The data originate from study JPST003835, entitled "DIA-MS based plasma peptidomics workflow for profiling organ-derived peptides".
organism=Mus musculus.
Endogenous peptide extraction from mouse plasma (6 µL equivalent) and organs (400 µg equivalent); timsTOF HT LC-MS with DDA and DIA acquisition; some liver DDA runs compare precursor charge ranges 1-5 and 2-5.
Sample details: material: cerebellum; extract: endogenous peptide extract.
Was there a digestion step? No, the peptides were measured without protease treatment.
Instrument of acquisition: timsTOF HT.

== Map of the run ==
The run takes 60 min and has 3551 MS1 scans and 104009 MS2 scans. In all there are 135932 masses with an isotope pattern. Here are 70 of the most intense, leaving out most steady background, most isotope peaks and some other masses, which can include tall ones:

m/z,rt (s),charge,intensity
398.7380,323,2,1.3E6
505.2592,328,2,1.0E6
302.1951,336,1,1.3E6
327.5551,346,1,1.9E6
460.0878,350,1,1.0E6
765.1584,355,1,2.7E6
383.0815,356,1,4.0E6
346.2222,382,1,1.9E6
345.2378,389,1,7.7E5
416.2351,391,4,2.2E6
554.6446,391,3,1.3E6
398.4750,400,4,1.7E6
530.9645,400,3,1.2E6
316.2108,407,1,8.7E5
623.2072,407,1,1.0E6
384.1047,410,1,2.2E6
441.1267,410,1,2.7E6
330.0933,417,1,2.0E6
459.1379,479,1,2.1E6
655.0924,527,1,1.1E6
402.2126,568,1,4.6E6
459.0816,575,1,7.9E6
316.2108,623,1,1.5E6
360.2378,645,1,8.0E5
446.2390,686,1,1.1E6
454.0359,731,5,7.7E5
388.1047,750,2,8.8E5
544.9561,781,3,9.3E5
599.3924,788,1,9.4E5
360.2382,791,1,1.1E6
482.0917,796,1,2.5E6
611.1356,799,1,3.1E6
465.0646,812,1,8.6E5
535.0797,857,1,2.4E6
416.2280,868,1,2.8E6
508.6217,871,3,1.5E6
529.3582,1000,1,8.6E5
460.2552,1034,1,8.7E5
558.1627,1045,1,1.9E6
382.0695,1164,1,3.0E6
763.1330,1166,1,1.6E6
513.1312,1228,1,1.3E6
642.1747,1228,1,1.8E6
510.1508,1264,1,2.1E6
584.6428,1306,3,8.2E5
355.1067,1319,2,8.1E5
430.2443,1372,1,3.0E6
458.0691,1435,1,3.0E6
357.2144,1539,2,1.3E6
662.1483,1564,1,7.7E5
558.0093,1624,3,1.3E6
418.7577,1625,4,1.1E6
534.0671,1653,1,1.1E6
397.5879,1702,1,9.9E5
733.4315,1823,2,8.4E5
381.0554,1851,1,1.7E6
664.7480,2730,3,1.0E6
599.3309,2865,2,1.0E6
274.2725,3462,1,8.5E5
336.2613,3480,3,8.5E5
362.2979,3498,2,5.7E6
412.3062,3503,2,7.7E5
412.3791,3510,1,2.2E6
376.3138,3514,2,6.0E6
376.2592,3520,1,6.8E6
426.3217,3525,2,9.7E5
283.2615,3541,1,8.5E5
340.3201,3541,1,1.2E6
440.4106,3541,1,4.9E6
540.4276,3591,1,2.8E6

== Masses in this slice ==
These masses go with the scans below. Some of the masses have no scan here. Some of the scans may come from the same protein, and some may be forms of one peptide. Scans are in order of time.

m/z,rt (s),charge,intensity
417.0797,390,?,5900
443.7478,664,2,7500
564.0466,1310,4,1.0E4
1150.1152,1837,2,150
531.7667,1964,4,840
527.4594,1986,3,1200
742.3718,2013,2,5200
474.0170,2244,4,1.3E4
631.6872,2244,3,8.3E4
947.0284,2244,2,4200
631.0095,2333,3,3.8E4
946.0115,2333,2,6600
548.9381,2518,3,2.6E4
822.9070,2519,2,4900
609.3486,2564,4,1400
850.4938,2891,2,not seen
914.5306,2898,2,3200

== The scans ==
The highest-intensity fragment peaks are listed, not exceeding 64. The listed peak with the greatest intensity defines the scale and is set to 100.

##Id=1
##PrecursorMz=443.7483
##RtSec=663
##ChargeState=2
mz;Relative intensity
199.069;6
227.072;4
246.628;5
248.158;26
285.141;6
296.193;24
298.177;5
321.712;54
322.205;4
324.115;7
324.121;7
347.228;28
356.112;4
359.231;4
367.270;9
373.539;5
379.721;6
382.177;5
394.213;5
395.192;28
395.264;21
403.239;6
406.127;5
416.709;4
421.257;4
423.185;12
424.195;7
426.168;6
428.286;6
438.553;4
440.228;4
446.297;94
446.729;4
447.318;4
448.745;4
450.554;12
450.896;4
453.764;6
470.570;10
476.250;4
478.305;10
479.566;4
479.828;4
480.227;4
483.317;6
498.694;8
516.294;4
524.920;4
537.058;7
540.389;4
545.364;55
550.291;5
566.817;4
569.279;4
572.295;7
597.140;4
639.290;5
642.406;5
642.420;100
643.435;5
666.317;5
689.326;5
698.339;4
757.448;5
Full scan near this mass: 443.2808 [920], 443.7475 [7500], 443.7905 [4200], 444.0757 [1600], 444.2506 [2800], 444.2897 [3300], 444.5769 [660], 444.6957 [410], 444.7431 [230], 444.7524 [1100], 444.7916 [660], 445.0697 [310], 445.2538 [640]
Proposed peptide: EDPVVVTK
Conf.: high, 99%
From: Junction plakoglobin (Jup, Q02257)
What each peak is: {"248.16": "y2", "321.71": "y6(2+)", "324.12": "b3-18", "347.23": "y3", "395.26": "int PVVV", "423.19": "b4-18", "428.29": "y4-18", "446.30": "y4", "545.36": "y5", "642.42": "y6", "757.45": "y7"}

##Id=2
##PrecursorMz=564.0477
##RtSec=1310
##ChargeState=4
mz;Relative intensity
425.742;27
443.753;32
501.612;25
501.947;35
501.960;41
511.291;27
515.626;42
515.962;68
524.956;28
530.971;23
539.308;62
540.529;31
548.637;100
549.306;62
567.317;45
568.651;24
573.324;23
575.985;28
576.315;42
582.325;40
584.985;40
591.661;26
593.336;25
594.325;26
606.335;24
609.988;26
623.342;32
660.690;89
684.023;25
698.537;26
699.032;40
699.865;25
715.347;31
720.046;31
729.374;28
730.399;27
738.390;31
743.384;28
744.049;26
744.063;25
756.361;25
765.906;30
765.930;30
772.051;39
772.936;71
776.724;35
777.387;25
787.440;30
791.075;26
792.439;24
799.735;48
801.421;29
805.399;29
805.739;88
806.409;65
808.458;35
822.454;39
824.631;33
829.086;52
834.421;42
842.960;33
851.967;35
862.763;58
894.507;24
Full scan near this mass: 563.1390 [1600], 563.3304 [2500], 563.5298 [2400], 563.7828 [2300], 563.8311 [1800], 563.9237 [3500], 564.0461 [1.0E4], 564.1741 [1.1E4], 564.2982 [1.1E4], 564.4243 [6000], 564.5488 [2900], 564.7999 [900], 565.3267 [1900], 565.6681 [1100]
Proposed peptide: TAITVGTGAAWLGMVTFLCDLL
Conf.: low, 50%
Alternative assignments: another sequence or form [low, 50%]
From: P2X purinoceptor 6 (P2rx6, O54803), if the peptide is right
What each peak is: {"576.32": "y5", "806.41": "y7-18"}

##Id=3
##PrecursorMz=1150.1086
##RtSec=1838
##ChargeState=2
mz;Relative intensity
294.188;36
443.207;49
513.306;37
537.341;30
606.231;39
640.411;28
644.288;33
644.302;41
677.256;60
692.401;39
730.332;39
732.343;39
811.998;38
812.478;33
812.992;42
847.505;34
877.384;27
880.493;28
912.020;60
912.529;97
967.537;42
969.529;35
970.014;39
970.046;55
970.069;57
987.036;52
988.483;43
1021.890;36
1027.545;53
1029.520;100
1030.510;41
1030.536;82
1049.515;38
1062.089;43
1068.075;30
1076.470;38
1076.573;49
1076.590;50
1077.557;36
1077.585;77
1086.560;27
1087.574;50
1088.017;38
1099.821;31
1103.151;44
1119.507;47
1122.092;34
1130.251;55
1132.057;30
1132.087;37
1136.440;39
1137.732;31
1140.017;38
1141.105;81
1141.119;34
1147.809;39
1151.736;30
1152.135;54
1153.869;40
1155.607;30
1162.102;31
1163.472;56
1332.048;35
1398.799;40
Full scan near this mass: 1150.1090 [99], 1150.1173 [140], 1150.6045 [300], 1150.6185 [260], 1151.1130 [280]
Proposed peptide: KLPTISQRIVSAQSLAEDDVE
Conf.: fairly high, 90%
From: Mitochondrial import receptor subunit TOM20 homolog (Tomm20, Q9DCC8)
What each peak is: {"606.23": "y5", "640.41": "b6", "677.26": "y6", "812.00": "b15(2+)", "847.51": "b16(2+)", "877.38": "y8", "912.02": "b17(2+)", "912.53": "b17(2+) iso1", "969.53": "b18(2+)", "1029.52": "y19(2+)", "1068.08": "b20-17(2+)", "1076.47": "y10", "1076.59": "b20(2+)", "1077.56": "y20-17(2+)", "1141.11": "precursor-18(2+)"}

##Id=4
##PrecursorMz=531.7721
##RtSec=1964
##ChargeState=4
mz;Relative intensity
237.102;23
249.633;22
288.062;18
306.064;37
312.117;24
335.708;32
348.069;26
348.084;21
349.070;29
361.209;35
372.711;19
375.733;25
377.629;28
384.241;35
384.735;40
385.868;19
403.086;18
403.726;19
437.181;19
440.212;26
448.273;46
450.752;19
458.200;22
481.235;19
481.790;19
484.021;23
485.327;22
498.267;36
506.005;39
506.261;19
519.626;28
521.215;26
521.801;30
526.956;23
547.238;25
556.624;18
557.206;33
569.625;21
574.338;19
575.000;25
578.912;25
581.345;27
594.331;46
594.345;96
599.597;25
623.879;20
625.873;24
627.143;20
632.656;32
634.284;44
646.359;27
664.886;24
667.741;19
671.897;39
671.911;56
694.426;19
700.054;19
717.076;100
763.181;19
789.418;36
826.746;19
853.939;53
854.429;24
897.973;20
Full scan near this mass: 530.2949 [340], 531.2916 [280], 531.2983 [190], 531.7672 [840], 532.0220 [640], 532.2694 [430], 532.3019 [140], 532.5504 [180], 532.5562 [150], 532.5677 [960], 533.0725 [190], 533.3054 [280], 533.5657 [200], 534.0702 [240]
Proposed peptide: SKDSEGSWFRSLFVHKVD
Conf.: fairly high, 90%
From: Protein NipSnap homolog 1 (Nipsnap1, O55125)
What each peak is: {"249.63": "y4(2+)", "361.21": "y3", "372.71": "y6(2+)", "481.24": "y4-17", "498.27": "y4", "547.24": "b5", "569.63": "y14(3+)", "634.28": "b11(2+)", "789.42": "y13(2+)", "853.94": "y14(2+)"}

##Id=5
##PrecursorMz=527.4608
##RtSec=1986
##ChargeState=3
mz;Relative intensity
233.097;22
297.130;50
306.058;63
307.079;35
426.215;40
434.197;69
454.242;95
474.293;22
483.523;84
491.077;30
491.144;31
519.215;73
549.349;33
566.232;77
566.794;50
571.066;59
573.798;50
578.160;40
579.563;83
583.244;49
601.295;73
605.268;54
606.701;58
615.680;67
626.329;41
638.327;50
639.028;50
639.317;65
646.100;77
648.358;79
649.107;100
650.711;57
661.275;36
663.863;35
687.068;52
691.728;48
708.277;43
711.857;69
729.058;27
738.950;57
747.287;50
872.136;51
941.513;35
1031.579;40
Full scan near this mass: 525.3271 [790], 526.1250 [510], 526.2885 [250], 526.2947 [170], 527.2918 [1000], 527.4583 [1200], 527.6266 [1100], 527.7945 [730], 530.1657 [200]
Proposed peptide: not identified

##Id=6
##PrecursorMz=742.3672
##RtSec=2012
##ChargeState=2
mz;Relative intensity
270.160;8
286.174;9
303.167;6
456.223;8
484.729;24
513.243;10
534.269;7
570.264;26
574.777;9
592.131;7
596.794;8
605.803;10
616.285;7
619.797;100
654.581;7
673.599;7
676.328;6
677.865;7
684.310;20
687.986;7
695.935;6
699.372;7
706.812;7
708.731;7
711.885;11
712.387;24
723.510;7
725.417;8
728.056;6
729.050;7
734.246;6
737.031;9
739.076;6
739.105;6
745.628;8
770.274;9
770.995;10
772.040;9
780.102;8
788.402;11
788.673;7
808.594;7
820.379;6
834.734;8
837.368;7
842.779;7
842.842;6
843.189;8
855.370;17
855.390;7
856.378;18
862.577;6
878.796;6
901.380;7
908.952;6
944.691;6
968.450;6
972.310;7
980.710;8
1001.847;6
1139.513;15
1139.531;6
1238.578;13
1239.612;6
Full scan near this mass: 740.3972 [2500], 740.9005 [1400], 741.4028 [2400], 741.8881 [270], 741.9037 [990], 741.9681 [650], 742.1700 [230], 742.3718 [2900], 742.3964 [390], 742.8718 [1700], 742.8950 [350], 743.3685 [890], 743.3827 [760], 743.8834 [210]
Proposed peptide: GGGGGGGGGGLGGGLGNVLGG
Conf.: fairly high, 90%
From: Calpain small subunit 1 (Capns1, O88456)
What each peak is: {"684.31": "b11", "837.37": "b14-18", "855.37": "b14", "856.38": "b14 iso1", "968.45": "b15", "1139.51": "b17", "1238.58": "b18"}

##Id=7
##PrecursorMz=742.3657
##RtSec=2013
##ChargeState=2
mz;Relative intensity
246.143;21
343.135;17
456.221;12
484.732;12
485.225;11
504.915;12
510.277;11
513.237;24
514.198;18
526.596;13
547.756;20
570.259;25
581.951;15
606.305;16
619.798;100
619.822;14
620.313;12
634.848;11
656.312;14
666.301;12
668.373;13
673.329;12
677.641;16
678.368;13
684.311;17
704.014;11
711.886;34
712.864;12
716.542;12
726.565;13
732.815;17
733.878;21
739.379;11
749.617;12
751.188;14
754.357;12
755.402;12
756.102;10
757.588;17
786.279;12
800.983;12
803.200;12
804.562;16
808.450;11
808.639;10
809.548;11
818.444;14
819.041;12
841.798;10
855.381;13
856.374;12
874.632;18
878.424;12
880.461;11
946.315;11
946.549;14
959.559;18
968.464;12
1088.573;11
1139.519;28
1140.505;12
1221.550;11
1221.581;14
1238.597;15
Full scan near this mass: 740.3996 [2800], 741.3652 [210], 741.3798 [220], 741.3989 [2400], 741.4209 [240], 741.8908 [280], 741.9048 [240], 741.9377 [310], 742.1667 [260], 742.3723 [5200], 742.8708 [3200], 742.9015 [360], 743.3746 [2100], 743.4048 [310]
The same precursor as scan 6 and at about the same time. Shared peaks include that scan's b11, b14, b15, b17 and b18.
Proposed peptide: GGGGGGGGGGLGGGLGNVLGG
Conf.: fairly high, 90%
From: Calpain small subunit 1 (Capns1, O88456)
What each peak is: {"246.14": "y3", "343.14": "b6", "514.20": "b9", "656.31": "a11", "666.30": "b11-18", "684.31": "b11", "855.38": "b14", "968.46": "b15", "1139.52": "b17", "1221.55": "b18-17", "1238.60": "b18"}

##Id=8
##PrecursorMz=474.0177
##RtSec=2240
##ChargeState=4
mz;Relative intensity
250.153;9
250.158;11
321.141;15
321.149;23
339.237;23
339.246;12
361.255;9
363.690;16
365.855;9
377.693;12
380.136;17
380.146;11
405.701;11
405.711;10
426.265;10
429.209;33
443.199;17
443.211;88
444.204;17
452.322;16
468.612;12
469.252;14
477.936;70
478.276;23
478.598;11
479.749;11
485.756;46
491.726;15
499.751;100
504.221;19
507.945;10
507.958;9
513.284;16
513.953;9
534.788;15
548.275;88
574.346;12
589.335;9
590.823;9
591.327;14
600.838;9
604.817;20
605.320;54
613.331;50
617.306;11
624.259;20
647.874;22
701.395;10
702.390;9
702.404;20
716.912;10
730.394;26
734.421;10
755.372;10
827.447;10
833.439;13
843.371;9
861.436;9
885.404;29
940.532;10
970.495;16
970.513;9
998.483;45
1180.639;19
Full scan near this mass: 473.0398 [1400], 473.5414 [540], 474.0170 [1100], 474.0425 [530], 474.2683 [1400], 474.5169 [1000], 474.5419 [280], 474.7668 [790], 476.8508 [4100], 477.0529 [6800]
Proposed peptide: HMESRIMIPLKISPLQ
Conf.: fairly high, 90%
From: Protein NipSnap homolog 1 (Nipsnap1, O55125)
What each peak is: {"321.15": "b5(2+)", "339.24": "int PLK", "365.86": "b9(3+)", "377.69": "b6(2+)", "380.14": "b3-18", "443.21": "b7(2+)", "452.32": "int IPLK", "499.75": "b8(2+)", "504.22": "int MESR", "548.28": "b9(2+)", "604.82": "b10(2+)", "624.26": "b5-17", "885.40": "b7", "970.50": "a8", "998.48": "b8"}

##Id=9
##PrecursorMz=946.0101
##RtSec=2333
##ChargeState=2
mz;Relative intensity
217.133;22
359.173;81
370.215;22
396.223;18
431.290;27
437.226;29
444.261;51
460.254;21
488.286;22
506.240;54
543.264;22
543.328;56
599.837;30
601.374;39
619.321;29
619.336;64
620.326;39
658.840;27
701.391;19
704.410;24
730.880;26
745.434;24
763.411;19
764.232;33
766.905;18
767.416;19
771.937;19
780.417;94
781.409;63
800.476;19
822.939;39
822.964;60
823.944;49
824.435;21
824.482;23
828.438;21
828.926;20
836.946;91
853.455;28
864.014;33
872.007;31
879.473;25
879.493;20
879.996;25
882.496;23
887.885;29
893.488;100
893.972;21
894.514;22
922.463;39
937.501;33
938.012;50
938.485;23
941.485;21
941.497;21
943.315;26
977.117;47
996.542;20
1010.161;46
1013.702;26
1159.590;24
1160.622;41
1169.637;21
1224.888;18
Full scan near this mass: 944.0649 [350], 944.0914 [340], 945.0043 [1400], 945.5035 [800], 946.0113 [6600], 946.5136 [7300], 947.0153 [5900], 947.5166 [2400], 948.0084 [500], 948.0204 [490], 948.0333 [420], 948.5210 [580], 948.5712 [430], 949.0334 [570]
Proposed peptide: MIGGLFIYNHKGEVLIS
Conf.: high, 98%
From: AP-2 complex subunit mu (Ap2m1, P84091)
What each peak is: {"359.17": "b4", "431.29": "y4", "437.23": "int NHKG", "543.26": "int YNHK", "619.32": "b6", "701.39": "y12-18(2+)", "730.88": "b13(2+)", "745.43": "y7", "780.42": "b14(2+)", "823.94": "y15(2+)", "828.44": "b15-17(2+)", "836.95": "b15(2+)", "882.50": "y8", "893.49": "b16(2+)", "937.50": "precursor-17(2+)", "996.54": "y9", "1159.59": "y10"}

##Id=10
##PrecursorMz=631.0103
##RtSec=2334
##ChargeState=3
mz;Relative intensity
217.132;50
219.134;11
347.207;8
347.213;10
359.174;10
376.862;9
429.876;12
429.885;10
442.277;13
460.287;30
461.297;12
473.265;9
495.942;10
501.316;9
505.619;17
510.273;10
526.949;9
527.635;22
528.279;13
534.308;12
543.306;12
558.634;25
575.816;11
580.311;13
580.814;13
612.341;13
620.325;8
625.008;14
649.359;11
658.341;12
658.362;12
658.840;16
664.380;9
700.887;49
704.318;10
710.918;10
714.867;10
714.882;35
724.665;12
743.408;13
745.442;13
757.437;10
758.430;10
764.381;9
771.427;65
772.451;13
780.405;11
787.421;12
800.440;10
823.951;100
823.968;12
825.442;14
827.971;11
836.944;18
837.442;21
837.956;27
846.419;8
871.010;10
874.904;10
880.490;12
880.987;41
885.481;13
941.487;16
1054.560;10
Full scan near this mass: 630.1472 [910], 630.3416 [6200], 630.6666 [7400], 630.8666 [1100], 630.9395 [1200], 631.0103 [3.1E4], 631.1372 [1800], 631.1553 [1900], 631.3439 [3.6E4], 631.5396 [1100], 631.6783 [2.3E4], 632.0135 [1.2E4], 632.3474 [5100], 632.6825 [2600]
The same neutral mass as scan 9, in a different charge state and at about the same time. The peaks in common include that scan's b4, b14(2+), b15(2+), y7 and y15(2+).
Proposed peptide: MIGGLFIYNHKGEVLIS
Conf.: fairly high, 90%
From: AP-2 complex subunit mu (Ap2m1, P84091)
What each peak is: {"219.13": "y2", "359.17": "b4", "580.31": "y10(2+)", "580.81": "y10(2+) iso1", "625.01": "precursor-18(3+)", "745.44": "y7", "780.41": "b14(2+)", "823.95": "y15(2+)", "836.94": "b15(2+)", "837.44": "b15(2+) iso1", "880.49": "y16(2+)"}

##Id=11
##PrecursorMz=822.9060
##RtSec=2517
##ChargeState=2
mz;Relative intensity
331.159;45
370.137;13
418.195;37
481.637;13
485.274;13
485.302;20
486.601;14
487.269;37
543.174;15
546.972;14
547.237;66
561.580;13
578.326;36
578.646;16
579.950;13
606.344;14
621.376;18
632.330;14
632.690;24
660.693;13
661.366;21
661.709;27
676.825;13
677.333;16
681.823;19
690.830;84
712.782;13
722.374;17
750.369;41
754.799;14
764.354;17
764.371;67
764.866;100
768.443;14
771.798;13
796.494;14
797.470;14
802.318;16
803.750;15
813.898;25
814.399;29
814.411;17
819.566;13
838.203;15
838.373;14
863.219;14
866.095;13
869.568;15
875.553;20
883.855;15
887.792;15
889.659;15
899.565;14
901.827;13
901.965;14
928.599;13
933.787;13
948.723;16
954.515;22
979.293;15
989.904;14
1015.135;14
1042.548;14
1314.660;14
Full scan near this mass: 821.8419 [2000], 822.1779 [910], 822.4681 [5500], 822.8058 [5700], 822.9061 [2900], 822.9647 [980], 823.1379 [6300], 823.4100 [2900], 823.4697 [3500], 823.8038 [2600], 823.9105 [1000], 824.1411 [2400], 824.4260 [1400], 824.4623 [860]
Proposed peptide: SKDSEGSWFRSLFV
Conf.: high, 99%
From: Protein NipSnap homolog 1 (Nipsnap1, O55125)
What each peak is: {"331.16": "b3", "418.20": "b4", "547.24": "b5", "621.38": "y5", "681.82": "b12-18(2+)", "690.83": "b12(2+)", "764.37": "b13(2+)", "764.87": "b13(2+) iso1", "768.44": "y6", "813.90": "precursor-18(2+)", "814.40": "precursor-17(2+)", "954.52": "y7", "1314.66": "y11"}

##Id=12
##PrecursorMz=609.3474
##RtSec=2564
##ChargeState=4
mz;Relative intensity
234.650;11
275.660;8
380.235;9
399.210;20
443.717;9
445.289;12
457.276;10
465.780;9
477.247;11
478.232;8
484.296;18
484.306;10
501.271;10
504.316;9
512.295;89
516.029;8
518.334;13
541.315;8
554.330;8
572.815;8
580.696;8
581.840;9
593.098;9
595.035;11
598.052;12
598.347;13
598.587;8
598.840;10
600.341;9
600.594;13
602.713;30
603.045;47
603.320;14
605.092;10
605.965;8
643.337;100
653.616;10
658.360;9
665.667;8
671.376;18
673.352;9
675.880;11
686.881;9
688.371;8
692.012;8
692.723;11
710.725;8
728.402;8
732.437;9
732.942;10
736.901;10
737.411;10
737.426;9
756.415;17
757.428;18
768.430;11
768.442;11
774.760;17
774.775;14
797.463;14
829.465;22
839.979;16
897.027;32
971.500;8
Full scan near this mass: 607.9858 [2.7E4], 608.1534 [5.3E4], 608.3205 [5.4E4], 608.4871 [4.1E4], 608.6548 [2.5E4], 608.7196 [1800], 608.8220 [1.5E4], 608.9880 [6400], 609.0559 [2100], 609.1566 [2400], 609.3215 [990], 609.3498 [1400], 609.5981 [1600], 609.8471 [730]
Proposed peptide: ARGNIMLSQKLQMILKDYAKL
Conf.: fairly high, 90%
From: Peroxisomal multifunctional enzyme type 2 (Hsd17b4, P51660)
What each peak is: {"399.21": "b4", "457.28": "int LSQK", "477.25": "b9-18(2+)", "478.23": "int KDYA", "484.30": "a5", "512.30": "b5", "605.09": "precursor-17(4+)", "643.34": "b6", "732.44": "y12(2+)", "732.94": "y12(2+) iso1", "737.43": "y6", "756.42": "b7", "768.43": "b20(3+)", "839.98": "y14(2+)", "971.50": "b9"}

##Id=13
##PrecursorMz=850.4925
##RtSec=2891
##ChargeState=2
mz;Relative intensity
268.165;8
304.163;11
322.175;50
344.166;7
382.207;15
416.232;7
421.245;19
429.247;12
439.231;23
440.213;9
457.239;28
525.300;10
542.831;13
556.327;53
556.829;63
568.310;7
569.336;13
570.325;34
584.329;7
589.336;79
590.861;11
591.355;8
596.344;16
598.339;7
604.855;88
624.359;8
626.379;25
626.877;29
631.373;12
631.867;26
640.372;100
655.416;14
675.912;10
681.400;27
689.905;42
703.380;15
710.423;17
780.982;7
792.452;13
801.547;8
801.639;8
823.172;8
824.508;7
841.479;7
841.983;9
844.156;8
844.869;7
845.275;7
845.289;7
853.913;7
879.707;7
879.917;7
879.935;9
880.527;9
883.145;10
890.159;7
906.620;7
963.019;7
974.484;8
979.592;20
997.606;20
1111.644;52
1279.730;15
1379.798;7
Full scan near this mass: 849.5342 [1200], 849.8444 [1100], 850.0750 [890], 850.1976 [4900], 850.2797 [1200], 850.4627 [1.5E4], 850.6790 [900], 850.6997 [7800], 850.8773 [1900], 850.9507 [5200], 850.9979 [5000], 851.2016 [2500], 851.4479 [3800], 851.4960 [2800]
Proposed peptide: AANSLLKLSVNPAVFGV
Conf.: fairly high, 90%
From: von Willebrand factor A domain-containing protein 5A (Vwa5a, Q99KC8)
What each peak is: {"268.17": "int PAV", "304.16": "y3-18", "322.18": "y3", "382.21": "int VNPA", "421.25": "y4", "429.25": "a5", "439.23": "b5-18", "440.21": "b5-17", "457.24": "b5", "556.33": "b11(2+)", "556.83": "y11-18(2+)", "570.33": "b6", "589.34": "y6", "596.34": "b12-17(2+)", "604.86": "b12(2+)", "631.37": "b13-18(2+)", "631.87": "b13-17(2+)", "640.37": "b13(2+)", "681.40": "b7-17", "689.91": "b14(2+)", "703.38": "y7", "841.48": "precursor-18(2+)", "841.98": "precursor-17(2+)", "880.53": "b9-18", "979.59": "b10-18", "997.61": "b10", "1111.64": "b11", "1279.73": "b13"}

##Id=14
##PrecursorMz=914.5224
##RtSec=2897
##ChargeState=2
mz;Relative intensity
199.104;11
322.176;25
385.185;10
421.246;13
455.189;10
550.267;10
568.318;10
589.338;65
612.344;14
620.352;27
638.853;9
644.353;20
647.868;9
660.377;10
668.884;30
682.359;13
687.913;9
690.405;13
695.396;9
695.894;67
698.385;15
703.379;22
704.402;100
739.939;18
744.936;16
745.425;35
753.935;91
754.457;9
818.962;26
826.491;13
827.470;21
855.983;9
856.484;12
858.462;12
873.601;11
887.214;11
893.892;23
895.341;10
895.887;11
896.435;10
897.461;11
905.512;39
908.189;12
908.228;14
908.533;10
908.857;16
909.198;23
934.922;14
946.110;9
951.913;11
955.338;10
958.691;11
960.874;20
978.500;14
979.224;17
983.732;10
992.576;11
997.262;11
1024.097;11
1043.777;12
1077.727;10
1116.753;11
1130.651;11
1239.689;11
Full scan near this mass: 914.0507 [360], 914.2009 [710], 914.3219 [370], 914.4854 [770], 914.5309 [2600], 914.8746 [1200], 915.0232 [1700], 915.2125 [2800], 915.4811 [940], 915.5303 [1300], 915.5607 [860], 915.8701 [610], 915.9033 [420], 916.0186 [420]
Against scan 13, the neutral mass is about 128.06 Da heavier. Shared peaks include that scan's y3, y4, y6 and y7. Moved by the same mass, divided by the ion's charge: that scan's b6 to 698.39 (b7 here), b11(2+) to 620.35 (b12(2+) here), b12(2+) to 668.88 (b13(2+) here), b13(2+) to 704.40 (b14(2+) here), b14(2+) to 753.94 (b15(2+) here).
Proposed peptide: QAANSLLKLSVNPAVFGV
Conf.: high, 99%
From: von Willebrand factor A domain-containing protein 5A (Vwa5a, Q99KC8)
What each peak is: {"322.18": "y3", "385.19": "b4", "421.25": "y4", "455.19": "b5-17", "589.34": "y6", "620.35": "b12(2+)", "660.38": "b13-17(2+)", "668.88": "b13(2+)", "695.40": "b14-18(2+)", "695.89": "b14-17(2+)", "698.39": "b7", "703.38": "y7", "704.40": "b14(2+)", "744.94": "b15-18(2+)", "745.43": "b15-17(2+)", "753.94": "b15(2+)", "818.96": "b16-17(2+)", "827.47": "b16(2+)", "855.98": "b17(2+)", "856.48": "b17(2+) iso1", "905.51": "precursor-18(2+)", "1130.65": "y11"}

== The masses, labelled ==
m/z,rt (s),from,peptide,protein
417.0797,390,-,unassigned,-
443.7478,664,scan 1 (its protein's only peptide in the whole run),EDPVVVTK,Jup (rests on one peptide)
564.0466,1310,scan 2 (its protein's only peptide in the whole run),TAITVGTGAAWLGMVTFLCDLL (uncertain),"P2rx6, if the peptide is right (rests on one peptide)"
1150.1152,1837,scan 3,KLPTISQRIVSAQSLAEDDVE,Tomm20
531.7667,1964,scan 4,SKDSEGSWFRSLFVHKVD,Nipsnap1
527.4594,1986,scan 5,unassigned,-
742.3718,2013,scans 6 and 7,GGGGGGGGGGLGGGLGNVLGG,Capns1
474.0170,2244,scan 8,HMESRIMIPLKISPLQ,Nipsnap1
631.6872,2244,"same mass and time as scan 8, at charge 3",HMESRIMIPLKISPLQ,Nipsnap1
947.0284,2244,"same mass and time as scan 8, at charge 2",HMESRIMIPLKISPLQ,Nipsnap1
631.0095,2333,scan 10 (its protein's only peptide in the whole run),MIGGLFIYNHKGEVLIS,Ap2m1 (rests on one peptide)
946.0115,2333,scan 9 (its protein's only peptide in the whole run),MIGGLFIYNHKGEVLIS,Ap2m1 (rests on one peptide)
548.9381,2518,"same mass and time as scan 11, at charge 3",SKDSEGSWFRSLFV,Nipsnap1
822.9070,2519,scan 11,SKDSEGSWFRSLFV,Nipsnap1
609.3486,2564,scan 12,ARGNIMLSQKLQMILKDYAKL,Hsd17b4
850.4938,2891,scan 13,AANSLLKLSVNPAVFGV,Vwa5a
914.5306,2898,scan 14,QAANSLLKLSVNPAVFGV,Vwa5a

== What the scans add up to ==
- Scans 4, 8 and 11: 3 peptides of Protein NipSnap homolog 1 (Nipsnap1, O55125). These scans cover residues 36-53 and 269-284 of its 284 residues.
- Scans 13 and 14: 2 peptides of von Willebrand factor A domain-containing protein 5A (Vwa5a, Q99KC8). These scans cover residues 776-793 of its 793 residues.